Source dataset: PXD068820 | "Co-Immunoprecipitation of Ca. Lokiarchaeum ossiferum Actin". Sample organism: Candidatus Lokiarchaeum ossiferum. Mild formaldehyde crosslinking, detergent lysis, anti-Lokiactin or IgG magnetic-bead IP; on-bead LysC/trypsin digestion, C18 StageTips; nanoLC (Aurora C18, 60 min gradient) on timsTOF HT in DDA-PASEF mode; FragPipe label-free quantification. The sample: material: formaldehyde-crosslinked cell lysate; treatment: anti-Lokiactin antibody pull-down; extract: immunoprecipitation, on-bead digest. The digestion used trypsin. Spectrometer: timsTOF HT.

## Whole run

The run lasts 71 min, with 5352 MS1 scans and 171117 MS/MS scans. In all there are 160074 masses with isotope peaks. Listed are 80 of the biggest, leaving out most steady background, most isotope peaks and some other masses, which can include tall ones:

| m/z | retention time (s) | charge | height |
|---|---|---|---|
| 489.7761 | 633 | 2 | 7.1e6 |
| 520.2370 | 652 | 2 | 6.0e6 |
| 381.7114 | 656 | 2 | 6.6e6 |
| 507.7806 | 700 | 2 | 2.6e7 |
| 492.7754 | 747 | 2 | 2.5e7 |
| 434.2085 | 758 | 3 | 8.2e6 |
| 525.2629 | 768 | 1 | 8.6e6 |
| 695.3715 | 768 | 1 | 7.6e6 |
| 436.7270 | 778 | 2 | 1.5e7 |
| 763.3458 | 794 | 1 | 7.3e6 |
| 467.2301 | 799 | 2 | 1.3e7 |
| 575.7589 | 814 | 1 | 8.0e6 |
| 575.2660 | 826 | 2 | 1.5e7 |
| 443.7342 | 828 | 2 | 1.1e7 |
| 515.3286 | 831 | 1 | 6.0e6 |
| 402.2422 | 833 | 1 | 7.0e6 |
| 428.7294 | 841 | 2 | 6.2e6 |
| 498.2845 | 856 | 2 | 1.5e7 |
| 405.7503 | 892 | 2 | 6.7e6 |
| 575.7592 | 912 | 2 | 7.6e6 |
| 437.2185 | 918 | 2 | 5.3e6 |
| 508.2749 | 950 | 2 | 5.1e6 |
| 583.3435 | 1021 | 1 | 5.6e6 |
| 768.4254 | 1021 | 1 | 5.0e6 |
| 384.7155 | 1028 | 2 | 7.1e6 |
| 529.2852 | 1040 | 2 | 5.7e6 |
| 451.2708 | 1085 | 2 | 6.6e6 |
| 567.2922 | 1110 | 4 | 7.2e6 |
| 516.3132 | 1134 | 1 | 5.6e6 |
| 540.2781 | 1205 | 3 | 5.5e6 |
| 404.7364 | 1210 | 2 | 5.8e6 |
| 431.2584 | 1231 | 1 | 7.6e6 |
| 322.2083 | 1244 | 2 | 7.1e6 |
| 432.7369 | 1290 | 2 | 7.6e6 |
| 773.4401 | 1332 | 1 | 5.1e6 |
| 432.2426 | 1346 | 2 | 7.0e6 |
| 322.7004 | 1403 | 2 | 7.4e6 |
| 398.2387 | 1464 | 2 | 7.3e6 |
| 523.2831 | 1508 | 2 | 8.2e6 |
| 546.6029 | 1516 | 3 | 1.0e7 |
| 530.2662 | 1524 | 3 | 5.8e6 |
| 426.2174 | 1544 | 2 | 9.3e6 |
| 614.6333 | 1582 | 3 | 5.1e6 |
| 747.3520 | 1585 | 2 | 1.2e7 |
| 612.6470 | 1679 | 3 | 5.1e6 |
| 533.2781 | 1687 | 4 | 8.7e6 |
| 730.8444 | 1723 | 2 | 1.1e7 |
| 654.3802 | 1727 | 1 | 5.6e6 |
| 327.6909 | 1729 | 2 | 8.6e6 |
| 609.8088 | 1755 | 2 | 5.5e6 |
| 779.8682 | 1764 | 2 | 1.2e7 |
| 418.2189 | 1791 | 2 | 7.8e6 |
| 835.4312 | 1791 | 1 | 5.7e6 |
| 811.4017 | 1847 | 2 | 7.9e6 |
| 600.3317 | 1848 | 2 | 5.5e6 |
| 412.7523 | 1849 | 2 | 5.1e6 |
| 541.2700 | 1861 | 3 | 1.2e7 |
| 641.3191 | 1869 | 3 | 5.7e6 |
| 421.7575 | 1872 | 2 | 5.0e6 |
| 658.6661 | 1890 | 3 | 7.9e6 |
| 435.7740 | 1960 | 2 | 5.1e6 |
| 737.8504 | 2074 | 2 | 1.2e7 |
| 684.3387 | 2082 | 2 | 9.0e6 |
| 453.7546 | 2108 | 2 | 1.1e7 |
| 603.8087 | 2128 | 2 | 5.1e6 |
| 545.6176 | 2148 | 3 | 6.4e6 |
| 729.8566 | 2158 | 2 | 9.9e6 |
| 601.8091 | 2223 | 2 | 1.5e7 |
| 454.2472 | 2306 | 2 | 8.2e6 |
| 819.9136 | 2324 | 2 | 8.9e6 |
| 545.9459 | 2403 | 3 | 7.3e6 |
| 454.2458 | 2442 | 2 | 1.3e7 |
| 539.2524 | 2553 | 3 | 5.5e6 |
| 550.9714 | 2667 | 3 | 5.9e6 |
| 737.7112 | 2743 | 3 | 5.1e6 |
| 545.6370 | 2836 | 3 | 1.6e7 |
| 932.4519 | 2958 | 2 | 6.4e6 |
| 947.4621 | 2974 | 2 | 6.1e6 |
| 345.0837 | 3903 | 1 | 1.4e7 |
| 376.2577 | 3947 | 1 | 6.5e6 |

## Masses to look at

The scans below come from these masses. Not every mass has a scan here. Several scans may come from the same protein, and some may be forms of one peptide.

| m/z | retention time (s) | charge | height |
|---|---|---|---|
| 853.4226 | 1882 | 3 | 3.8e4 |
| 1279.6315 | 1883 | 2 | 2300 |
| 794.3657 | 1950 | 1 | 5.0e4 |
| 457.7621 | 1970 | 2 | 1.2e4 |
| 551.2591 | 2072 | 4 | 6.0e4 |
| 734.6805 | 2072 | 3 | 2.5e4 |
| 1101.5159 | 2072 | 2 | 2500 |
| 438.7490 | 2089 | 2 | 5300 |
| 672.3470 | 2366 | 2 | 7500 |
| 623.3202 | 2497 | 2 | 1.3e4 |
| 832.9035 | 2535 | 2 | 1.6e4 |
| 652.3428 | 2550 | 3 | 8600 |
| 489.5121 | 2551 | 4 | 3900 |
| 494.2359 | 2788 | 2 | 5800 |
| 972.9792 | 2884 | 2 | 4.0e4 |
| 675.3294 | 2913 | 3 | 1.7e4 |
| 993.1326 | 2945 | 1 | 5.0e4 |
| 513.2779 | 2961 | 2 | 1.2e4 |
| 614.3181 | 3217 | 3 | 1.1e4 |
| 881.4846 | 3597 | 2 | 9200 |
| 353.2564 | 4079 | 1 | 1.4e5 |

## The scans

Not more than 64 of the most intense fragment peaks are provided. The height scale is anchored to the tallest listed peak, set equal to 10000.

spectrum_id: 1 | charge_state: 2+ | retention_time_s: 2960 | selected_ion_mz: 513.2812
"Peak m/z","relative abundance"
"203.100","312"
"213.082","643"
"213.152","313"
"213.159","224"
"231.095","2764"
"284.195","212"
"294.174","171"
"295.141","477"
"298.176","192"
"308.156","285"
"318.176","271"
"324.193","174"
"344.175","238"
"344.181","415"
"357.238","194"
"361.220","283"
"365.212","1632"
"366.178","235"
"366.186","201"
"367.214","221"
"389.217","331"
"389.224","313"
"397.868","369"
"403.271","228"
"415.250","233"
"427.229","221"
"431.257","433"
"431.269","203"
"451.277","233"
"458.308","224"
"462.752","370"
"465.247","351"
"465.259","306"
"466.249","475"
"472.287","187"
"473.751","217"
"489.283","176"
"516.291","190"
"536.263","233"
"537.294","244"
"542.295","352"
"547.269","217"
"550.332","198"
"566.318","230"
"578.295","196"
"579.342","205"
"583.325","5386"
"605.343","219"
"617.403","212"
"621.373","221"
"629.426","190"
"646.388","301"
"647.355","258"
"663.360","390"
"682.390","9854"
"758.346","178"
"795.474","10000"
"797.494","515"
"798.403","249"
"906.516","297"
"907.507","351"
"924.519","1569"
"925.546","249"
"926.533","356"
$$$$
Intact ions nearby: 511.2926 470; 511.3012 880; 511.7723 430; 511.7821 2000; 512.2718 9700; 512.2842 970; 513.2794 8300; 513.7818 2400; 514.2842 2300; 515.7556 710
Sequence: TEIVAFFAK - good
From: G domain-containing protein (NEF87_004039, A0ABY6HW61)
What each peak is:
a(2)	203.100
int. IV	213.159
b(2)	231.095
int. IVA	284.195
int. FF	295.141
b(3)	344.181
y(3)	365.212
int. AFF	366.178
int. VAFF	465.247
y(5)	583.325
y(6)	682.390
y(7)	795.474
y(8)-H2O	906.516
y(8)-NH3	907.507
y(8)	924.519

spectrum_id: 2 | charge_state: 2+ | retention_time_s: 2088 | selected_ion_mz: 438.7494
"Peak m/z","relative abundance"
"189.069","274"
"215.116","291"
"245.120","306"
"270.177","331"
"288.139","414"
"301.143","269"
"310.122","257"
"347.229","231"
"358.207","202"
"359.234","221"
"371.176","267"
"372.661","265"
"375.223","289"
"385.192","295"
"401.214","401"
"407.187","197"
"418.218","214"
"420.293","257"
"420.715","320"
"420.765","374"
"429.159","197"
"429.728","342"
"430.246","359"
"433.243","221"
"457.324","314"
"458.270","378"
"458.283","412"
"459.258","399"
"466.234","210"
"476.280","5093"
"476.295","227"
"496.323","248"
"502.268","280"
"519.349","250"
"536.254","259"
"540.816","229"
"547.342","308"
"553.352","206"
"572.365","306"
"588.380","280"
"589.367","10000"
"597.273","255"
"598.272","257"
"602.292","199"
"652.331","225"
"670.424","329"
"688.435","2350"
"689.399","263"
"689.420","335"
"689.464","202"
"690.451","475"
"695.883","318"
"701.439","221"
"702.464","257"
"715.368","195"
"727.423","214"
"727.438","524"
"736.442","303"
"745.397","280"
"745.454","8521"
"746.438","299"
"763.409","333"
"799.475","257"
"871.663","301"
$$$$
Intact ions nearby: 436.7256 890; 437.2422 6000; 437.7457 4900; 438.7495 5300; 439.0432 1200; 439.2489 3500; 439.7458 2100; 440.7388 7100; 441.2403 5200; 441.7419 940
Sequence: MGVITISR - firm
From: G domain-containing protein (NEF87_004039, A0ABY6HW61)
What each peak is:
b(2)	189.069
y(2)-NH3	245.120
b(3)	288.139
y(3)-NH3	358.207
y(4)-H2O	458.270
y(4)-NH3	459.258
y(4)	476.280
b(5)	502.268
y(5)	589.367
y(6)-H2O	670.424
y(6)	688.435
y(7)-H2O	727.438
y(7)	745.454

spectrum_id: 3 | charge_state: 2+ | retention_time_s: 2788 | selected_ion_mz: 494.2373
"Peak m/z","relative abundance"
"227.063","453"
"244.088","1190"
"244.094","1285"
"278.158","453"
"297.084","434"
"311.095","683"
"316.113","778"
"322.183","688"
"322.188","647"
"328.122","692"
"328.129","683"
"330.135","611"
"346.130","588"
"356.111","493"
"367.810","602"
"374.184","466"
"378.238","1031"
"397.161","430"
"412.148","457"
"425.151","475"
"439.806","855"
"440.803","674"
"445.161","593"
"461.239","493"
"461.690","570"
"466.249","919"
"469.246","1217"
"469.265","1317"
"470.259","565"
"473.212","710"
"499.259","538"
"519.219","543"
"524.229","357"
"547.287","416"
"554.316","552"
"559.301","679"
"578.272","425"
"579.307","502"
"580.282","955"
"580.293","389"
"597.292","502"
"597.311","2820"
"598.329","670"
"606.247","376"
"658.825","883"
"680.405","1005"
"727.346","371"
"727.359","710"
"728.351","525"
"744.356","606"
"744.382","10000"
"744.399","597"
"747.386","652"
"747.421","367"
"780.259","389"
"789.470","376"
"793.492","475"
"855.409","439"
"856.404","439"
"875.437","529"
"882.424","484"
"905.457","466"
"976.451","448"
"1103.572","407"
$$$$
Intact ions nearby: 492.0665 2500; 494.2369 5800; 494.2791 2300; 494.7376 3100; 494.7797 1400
Sequence: DQFQFFR - firm
From: G domain-containing protein (NEF87_004039, A0ABY6HW61)
What each peak is:
b(2)-NH3	227.063
b(2)	244.094
y(2)	322.188
y(3)	469.265
b(4)	519.219
y(4)-H2O	579.307
y(4)-NH3	580.293
y(4)	597.311
y(5)-NH3	727.359
y(5)	744.382
y(6)-NH3	855.409

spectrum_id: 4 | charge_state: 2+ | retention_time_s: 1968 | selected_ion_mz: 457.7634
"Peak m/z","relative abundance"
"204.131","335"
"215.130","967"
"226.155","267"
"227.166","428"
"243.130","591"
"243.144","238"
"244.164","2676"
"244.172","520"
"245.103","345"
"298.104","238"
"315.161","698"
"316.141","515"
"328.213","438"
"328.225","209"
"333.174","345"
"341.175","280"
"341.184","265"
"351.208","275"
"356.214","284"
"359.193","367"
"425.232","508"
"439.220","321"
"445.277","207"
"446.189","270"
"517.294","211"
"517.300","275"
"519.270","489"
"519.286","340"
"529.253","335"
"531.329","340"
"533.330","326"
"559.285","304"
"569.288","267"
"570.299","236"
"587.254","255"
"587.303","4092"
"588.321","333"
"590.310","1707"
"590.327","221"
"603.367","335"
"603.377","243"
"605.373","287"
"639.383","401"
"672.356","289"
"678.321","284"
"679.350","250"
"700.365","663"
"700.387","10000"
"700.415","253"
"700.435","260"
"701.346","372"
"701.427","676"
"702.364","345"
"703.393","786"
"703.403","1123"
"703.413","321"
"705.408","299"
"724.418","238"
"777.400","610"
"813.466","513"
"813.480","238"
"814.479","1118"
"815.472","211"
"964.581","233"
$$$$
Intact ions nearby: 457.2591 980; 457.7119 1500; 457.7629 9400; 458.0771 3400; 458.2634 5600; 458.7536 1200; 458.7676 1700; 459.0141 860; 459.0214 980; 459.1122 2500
Sequence: TLIEVDPK - firm
From: GDP-mannose 4,6-dehydratase (gmd, A0ABY6HZN3)
What each peak is:
y(2)-H2O	226.155
y(2)	244.164
b(3)	328.225
y(3)-H2O	341.184
y(3)	359.193
y(5)-H2O	569.288
y(5)	587.303
y(6)	700.387
y(7)	813.466

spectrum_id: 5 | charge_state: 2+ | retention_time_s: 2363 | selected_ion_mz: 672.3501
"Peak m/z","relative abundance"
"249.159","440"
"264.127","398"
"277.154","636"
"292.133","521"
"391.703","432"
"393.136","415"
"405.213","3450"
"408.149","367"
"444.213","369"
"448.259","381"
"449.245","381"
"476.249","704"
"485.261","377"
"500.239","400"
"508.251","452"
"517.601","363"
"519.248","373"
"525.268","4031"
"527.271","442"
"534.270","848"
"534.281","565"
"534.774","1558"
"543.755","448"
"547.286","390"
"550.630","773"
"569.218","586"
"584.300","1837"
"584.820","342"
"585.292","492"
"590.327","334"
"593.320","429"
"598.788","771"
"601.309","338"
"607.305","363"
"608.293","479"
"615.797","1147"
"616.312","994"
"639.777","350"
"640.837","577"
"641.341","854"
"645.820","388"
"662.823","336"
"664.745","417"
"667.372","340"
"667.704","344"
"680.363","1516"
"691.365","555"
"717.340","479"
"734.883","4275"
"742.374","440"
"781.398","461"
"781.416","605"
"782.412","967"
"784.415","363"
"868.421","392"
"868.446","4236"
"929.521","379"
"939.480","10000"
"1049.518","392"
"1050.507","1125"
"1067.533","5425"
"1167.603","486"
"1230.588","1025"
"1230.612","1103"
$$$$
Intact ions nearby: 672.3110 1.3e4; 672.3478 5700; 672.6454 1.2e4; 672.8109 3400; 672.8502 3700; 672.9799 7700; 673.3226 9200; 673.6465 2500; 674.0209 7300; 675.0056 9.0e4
Sequence: IYQASTSELFGK - firm
From: GDP-mannose 4,6-dehydratase (gmd, A0ABY6HZN3)
What each peak is:
a(2)	249.159
b(2)	277.154
b(3)	405.213
b(4)	476.249
y(10)-H2O++	525.268
y(10)++	534.270
y(5)	593.320
y(11)++	615.797
y(6)	680.363
y(7)	781.416
y(8)	868.446
y(9)	939.480
y(10)-H2O	1049.518
y(10)-NH3	1050.507
y(10)	1067.533
y(11)	1230.612

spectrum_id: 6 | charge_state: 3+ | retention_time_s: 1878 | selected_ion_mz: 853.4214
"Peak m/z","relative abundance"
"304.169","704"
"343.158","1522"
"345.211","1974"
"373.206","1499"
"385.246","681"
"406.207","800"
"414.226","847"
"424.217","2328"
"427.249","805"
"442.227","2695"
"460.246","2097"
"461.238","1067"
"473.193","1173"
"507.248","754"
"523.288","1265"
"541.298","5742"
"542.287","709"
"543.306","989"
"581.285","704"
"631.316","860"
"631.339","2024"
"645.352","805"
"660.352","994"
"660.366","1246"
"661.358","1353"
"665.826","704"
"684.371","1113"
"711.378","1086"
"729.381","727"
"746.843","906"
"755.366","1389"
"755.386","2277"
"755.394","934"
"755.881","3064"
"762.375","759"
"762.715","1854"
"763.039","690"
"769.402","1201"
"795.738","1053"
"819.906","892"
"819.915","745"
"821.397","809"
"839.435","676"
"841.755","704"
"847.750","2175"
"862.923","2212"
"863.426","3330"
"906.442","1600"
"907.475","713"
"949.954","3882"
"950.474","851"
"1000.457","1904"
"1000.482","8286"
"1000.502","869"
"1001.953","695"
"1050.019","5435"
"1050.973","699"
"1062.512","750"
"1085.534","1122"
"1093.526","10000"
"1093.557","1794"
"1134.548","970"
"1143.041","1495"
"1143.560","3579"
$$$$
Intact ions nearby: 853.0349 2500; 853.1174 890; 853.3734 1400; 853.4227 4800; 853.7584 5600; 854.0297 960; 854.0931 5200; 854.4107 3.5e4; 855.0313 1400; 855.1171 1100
Sequence: SSVVSVTSSSQPVTC(cam)NVAHPATNTK - good
What each peak is:
a(4)	345.211
b(4)	373.206
int. VVSV	385.246
b(5)-H2O	442.227
b(5)	460.246
y(9)-NH3++	461.238
b(6)-H2O	541.298
y(6)	631.339
b(7)	660.352
b(8)-H2O	729.381
y(14)++	755.386
y(14)++ isotope	755.881
y(22)+++	762.375
y(22)+++ isotope	762.715
y(8)	839.435
parent-NH3+++	847.750
y(16)++	862.923
y(16)++ isotope	863.426
y(17)++	906.442
y(18)++	949.954
y(19)++	1000.482
y(20)++	1050.019
y(21)++	1093.526
y(22)-NH3++	1134.548
y(22)++	1143.041

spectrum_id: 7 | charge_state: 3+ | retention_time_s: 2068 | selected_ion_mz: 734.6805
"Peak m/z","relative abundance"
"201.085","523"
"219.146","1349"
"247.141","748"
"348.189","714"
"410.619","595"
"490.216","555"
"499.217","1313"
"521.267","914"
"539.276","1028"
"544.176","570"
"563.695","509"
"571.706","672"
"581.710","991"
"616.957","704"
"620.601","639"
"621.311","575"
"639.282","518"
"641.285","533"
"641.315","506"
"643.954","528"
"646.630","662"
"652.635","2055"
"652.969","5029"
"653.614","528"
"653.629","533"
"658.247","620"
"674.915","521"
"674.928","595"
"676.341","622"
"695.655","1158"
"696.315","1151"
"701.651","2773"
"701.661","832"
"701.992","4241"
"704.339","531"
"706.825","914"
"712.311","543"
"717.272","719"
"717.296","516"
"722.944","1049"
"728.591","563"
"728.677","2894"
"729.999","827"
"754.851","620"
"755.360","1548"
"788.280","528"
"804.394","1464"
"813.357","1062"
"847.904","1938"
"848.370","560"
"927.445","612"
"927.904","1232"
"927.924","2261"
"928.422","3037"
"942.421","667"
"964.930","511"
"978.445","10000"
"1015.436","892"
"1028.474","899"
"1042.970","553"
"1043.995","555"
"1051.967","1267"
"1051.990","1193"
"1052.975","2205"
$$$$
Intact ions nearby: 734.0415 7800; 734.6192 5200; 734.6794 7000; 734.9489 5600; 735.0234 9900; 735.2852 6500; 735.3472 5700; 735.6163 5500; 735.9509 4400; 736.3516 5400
Sequence: VFTC(cam)SVMHEALHNHYTQK - firm
What each peak is:
a(2)	219.146
b(2)	247.141
b(3)	348.189
b(4)-H2O	490.216
y(4)-H2O	521.267
y(4)	539.276
y(16)+++	652.635
y(5)	676.341
y(17)+++	701.651
y(17)+++ isotope	701.992
b(12)++	706.825
parent-H2O+++	728.677
y(12)++	754.851
y(13)++	804.394
y(14)++	847.904
y(7)	927.445
y(15)++	927.924
y(15)++ isotope	928.422
y(16)++	978.445
b(17)++	1028.474
y(17)-H2O++	1042.970
y(17)++	1051.990

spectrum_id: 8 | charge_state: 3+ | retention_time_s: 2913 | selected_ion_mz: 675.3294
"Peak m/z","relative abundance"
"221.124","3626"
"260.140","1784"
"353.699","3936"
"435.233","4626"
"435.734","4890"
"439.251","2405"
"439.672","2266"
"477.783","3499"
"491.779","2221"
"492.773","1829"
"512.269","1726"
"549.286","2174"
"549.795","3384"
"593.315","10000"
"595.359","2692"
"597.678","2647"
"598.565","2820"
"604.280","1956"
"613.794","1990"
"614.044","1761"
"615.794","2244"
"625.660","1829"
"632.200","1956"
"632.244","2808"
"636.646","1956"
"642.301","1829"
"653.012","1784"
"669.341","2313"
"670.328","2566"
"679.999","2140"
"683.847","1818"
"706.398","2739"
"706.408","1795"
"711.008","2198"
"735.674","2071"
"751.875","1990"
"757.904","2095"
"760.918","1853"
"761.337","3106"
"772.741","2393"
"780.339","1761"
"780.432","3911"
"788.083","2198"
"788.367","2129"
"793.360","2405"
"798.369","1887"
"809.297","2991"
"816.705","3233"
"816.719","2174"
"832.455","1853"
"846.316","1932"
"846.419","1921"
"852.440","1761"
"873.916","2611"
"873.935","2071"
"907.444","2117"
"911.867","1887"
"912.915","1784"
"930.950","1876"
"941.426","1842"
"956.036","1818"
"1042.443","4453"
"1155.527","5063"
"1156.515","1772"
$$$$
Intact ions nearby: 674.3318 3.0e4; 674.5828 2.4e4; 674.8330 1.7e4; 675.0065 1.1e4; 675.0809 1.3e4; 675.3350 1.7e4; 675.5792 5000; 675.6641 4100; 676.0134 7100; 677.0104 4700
Sequence: GRIEHLYIDEYIEDMK - firm
From: GDP-mannose 4,6-dehydratase (gmd, A0ABY6HZN3)
What each peak is:
b(6)++	353.699
b(7)++	435.233
b(7)++ isotope	435.734
b(8)++	491.779
b(9)++	549.286
b(5)	593.315
parent-H2O+++	669.341
b(6)	706.398
b(12)++	751.875
y(6)	798.369
b(7)-NH3	852.440
b(14)++	873.916
y(8)	1042.443
y(9)	1155.527

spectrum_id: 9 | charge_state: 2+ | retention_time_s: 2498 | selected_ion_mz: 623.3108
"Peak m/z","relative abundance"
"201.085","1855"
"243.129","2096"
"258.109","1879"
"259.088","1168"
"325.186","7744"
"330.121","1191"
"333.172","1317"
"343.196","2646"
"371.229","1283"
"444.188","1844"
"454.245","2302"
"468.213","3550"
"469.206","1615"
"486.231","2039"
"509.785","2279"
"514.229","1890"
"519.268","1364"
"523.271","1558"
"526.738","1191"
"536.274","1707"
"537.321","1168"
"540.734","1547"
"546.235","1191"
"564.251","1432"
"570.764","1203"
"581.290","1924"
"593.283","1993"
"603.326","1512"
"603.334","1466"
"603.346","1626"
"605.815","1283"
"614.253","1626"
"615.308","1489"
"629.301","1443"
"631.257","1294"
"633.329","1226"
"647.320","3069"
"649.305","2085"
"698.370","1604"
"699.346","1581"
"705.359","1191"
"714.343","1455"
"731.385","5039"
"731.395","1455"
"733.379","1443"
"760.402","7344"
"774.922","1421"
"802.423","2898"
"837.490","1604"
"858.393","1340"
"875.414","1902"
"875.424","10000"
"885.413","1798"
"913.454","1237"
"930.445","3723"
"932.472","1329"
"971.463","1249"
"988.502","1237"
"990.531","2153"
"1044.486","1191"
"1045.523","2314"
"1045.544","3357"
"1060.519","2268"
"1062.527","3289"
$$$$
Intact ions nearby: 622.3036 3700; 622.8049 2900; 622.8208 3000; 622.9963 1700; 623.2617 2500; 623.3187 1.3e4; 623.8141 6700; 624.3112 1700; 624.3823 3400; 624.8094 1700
Sequence: EAGIDLQWEGK - firm
From: GDP-mannose 4,6-dehydratase (gmd, A0ABY6HZN3)
What each peak is:
b(2)	201.085
b(3)	258.109
y(3)	333.172
int. QWE	444.188
b(5)-H2O	468.213
y(9)++	523.271
b(6)-H2O	581.290
y(5)-H2O	629.301
y(5)	647.320
y(6)	760.402
y(7)-NH3	858.393
y(7)	875.424
b(8)	913.454
y(8)	988.502
y(9)	1045.523

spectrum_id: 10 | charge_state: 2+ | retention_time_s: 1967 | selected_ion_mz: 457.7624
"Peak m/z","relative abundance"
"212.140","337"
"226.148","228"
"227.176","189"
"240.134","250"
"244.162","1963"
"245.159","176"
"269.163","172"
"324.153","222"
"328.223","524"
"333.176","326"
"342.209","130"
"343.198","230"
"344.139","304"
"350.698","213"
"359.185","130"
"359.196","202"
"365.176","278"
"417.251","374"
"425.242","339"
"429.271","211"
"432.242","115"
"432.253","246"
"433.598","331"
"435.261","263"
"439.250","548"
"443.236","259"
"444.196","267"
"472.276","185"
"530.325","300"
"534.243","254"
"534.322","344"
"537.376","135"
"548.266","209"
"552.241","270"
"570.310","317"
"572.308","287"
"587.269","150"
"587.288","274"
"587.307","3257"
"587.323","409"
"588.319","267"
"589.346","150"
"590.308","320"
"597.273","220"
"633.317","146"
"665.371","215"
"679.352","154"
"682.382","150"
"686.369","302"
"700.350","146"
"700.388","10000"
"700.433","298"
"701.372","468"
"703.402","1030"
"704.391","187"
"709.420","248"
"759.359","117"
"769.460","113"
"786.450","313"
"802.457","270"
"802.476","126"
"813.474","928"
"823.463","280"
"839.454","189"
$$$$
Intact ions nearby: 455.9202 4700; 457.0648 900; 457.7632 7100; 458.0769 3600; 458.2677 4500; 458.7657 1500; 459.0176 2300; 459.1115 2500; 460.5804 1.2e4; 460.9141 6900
Same precursor as scan 4 and at about the same time. Recurring here: scan 4's b(3), y(3), y(5), y(6) and y(7).
Sequence: TLIEVDPK - firm
From: GDP-mannose 4,6-dehydratase (gmd, A0ABY6HZN3)
What each peak is:
int. LI	227.176
b(3)	328.223
y(6)++	350.698
y(3)	359.196
y(5)	587.307
y(6)-H2O	682.382
y(6)	700.388
y(7)	813.474

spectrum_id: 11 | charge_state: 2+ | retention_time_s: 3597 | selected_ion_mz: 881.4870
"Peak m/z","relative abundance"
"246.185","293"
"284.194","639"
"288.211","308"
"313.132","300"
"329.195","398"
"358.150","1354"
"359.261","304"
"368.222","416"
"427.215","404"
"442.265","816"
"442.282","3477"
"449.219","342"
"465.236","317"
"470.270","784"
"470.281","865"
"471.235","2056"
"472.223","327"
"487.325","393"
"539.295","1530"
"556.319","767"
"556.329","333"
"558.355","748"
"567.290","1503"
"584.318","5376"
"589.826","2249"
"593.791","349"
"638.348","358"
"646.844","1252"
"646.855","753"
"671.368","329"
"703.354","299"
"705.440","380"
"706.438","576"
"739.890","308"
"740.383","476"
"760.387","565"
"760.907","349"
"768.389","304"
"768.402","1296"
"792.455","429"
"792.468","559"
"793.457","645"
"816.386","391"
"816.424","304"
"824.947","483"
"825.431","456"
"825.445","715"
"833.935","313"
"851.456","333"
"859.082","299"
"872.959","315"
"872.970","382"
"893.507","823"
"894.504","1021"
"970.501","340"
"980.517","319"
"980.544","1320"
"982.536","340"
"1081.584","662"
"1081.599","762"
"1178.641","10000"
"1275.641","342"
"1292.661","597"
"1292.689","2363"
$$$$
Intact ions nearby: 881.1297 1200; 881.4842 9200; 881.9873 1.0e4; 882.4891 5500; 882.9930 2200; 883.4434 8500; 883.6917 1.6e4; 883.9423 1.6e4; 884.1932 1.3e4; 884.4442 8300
Sequence: ILGWNPTSTSFAQLVK - firm
From: GDP-mannose 4,6-dehydratase (gmd, A0ABY6HZN3)
What each peak is:
y(2)	246.185
b(3)	284.194
int. GWN	358.150
y(3)	359.261
a(4)	442.282
b(4)	470.281
int. LGWN	471.235
y(4)	487.325
a(5)	556.329
y(5)	558.355
b(5)-NH3	567.290
b(5)	584.318
y(11)++	589.826
y(12)++	646.844
y(6)	705.440
y(13)++	739.890
y(14)++	768.402
y(7)	792.455
y(15)-NH3++	816.424
y(15)++	824.947
y(15)++ isotope	825.445
b(8)-H2O	851.456
parent-NH3++	872.970
y(8)	893.507
b(9)	970.501
y(9)	980.544
y(10)	1081.584
y(11)	1178.641
b(12)	1275.641
y(12)	1292.689

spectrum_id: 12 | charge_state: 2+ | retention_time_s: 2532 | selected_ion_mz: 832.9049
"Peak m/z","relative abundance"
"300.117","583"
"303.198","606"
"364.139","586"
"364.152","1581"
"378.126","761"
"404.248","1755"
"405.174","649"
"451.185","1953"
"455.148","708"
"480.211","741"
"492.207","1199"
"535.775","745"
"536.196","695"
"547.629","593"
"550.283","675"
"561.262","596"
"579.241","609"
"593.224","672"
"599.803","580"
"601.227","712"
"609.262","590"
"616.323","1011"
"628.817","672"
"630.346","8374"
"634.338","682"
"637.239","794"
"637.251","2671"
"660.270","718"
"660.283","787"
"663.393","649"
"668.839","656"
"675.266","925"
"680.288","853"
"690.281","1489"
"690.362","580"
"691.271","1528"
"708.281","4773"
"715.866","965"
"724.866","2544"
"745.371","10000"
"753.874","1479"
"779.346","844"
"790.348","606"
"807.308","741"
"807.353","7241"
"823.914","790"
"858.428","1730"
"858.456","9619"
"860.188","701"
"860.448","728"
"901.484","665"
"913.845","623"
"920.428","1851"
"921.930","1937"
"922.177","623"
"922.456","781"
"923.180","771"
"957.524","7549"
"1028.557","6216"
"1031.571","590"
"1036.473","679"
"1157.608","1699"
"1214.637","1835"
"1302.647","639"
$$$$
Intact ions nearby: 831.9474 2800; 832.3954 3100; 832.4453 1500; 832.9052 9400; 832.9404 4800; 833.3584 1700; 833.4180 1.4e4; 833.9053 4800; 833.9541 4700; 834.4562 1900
Sequence: TDFSGEAVLDPETGVK - firm
From: G domain-containing protein (NEF87_004039, A0ABY6HW61)
What each peak is:
y(3)	303.198
b(3)	364.152
y(4)	404.248
b(4)	451.185
y(6)	630.346
b(6)	637.251
a(7)	680.288
b(7)-H2O	690.281
b(7)	708.281
y(14)-H2O++	715.866
y(14)++	724.866
y(7)	745.371
b(8)	807.353
parent-H2O++	823.914
y(8)	858.456
b(9)	920.428
y(9)	957.524
y(10)	1028.557
y(11)	1157.608
y(12)	1214.637

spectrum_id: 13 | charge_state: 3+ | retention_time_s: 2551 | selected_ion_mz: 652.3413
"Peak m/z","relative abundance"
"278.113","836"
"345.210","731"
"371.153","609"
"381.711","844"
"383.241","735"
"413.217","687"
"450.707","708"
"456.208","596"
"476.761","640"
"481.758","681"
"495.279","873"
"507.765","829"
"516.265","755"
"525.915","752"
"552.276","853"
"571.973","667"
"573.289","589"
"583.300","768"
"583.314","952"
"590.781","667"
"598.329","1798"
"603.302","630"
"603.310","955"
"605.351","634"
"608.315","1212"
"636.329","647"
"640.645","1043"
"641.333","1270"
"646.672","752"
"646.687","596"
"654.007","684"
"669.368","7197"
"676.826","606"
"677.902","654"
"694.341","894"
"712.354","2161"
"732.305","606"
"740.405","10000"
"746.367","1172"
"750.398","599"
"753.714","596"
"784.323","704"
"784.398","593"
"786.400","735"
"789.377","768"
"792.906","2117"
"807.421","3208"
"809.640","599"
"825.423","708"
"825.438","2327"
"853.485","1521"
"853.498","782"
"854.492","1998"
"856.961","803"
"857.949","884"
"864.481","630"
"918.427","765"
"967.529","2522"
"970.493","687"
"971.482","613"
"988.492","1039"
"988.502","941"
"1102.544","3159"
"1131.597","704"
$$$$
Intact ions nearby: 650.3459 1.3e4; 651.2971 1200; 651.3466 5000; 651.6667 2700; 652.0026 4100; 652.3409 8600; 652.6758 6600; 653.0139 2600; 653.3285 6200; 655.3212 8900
Sequence: EIKPDEIYNLAAQSHVK - firm
From: GDP-mannose 4,6-dehydratase (gmd, A0ABY6HZN3)
What each peak is:
int. YN	278.113
y(3)	383.241
b(7)++	413.217
b(5)	583.314
y(5)	598.329
b(10)++	608.315
parent-NH3+++	646.672
y(6)	669.368
b(6)-H2O	694.341
b(6)	712.354
y(7)	740.405
y(14)-NH3++	784.398
y(14)++	792.906
b(7)-H2O	807.421
b(7)	825.438
y(8)	853.485
y(15)++	856.961
y(9)	967.529
b(8)-H2O	970.493
b(8)-NH3	971.482
b(8)	988.502
b(9)	1102.544

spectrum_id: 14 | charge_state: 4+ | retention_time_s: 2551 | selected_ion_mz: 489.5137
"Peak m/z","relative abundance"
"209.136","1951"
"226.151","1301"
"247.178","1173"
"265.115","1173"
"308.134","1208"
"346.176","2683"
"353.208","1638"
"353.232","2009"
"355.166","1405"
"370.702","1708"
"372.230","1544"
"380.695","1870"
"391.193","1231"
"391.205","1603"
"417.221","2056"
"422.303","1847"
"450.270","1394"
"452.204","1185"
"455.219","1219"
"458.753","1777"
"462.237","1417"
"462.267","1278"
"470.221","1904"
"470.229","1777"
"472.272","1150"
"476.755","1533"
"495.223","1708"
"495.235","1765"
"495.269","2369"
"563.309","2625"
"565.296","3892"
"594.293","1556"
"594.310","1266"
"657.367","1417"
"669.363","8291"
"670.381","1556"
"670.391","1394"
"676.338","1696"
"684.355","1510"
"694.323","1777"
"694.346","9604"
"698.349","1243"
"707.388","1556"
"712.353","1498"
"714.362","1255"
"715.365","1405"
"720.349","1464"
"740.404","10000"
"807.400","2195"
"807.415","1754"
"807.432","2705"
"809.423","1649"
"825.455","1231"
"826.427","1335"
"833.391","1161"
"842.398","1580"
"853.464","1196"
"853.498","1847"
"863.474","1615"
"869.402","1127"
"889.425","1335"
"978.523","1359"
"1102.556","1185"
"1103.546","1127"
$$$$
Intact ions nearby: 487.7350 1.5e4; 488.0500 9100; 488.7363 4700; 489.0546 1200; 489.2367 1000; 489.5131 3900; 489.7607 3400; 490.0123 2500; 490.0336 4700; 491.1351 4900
Same neutral mass as scan 13, at another charge and at about the same time. The peaks in common include that scan's b(6), b(9), y(6), y(7) and y(8).
Sequence: EIKPDEIYNLAAQSHVK - good
From: GDP-mannose 4,6-dehydratase (gmd, A0ABY6HZN3)
What each peak is:
y(7)++	370.702
b(4)-H2O	450.270
int. YNLA	462.237
int. KPDE	470.221
b(5)-H2O	565.296
y(6)	669.363
a(6)	684.355
b(6)-H2O	694.346
b(6)	712.353
y(7)	740.404
b(7)-H2O	807.432
y(8)	853.498
b(9)	1102.556

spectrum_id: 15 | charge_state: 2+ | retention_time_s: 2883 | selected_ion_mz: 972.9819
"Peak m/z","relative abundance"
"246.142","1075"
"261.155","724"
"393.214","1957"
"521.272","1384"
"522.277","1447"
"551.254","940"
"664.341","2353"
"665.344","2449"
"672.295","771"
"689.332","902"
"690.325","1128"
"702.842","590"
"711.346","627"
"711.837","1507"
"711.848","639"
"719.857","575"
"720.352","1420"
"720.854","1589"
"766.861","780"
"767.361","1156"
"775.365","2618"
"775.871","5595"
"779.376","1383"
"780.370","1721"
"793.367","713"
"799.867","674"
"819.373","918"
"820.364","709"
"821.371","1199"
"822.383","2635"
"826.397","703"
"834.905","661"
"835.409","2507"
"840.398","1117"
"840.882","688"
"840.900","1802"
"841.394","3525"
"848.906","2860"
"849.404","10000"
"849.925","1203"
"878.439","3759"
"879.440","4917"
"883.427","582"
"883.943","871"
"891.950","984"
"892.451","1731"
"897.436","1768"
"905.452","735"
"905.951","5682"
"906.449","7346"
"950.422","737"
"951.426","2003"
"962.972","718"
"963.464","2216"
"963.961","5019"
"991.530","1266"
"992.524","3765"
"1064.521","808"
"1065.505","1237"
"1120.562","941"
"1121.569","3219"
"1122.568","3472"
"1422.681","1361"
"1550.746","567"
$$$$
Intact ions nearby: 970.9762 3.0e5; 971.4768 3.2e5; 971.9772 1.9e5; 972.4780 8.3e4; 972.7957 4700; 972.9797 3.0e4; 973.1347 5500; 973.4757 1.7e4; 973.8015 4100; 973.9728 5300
Sequence: no confident match

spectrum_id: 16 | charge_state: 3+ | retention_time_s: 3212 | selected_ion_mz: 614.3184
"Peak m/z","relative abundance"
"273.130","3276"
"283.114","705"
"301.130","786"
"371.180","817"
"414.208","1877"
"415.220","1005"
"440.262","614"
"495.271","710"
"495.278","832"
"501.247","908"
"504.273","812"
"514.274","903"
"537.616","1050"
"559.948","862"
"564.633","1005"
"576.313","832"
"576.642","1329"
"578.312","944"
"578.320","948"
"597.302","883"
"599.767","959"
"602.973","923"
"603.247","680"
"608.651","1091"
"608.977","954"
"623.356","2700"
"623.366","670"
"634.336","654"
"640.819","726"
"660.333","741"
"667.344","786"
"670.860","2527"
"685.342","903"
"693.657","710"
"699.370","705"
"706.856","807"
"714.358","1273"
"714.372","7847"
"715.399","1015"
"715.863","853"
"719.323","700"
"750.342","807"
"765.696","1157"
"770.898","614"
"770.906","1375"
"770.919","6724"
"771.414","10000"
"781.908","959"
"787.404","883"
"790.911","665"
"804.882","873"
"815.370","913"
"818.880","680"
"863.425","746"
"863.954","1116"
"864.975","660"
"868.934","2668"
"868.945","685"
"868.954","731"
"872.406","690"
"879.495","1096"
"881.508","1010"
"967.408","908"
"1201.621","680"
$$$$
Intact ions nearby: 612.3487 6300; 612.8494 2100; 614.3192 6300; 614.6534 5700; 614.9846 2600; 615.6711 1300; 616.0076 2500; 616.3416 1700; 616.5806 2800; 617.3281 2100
Sequence: unknown

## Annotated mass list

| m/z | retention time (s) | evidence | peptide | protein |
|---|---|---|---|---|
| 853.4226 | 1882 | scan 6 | SSVVSVTSSSQPVTC(cam)NVAHPATNTK | - |
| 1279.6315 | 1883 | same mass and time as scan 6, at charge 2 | SSVVSVTSSSQPVTC(cam)NVAHPATNTK | - |
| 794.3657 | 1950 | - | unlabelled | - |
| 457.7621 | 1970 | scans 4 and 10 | TLIEVDPK | gmd |
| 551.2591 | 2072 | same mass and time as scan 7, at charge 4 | VFTC(cam)SVMHEALHNHYTQK | - |
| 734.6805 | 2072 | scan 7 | VFTC(cam)SVMHEALHNHYTQK | - |
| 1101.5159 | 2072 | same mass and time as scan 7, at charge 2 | VFTC(cam)SVMHEALHNHYTQK | - |
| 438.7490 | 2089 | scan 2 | MGVITISR | G domain-containing protein (A0ABY6HW61) |
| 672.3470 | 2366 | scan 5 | IYQASTSELFGK | gmd |
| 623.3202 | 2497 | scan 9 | EAGIDLQWEGK | gmd |
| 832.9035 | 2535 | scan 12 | TDFSGEAVLDPETGVK | G domain-containing protein (A0ABY6HW61) |
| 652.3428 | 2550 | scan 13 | EIKPDEIYNLAAQSHVK | gmd |
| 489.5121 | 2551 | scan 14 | EIKPDEIYNLAAQSHVK | gmd |
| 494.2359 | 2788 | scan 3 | DQFQFFR | G domain-containing protein (A0ABY6HW61) |
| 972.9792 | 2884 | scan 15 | unlabelled | - |
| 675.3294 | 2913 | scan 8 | GRIEHLYIDEYIEDMK | gmd |
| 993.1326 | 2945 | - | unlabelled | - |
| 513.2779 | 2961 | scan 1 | TEIVAFFAK | G domain-containing protein (A0ABY6HW61) |
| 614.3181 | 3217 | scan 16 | unlabelled | - |
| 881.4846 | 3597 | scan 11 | ILGWNPTSTSFAQLVK | gmd |
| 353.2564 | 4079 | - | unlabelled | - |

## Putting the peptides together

- Scans 1, 2, 3 and 12: 4 peptides of G domain-containing protein (NEF87_004039, A0ABY6HW61). These scans cover residues 44-59, 96-103, 120-126 and 159-167 of its 204 residues.
- Scans 4, 5, 8, 9, 10, 11, 13 and 14: 6 peptides of GDP-mannose 4,6-dehydratase (gmd, A0ABY6HZN3). These scans cover residues 41-56, 80-96, 131-142, 272-282, 296-303 and 323-338 of its 354 residues.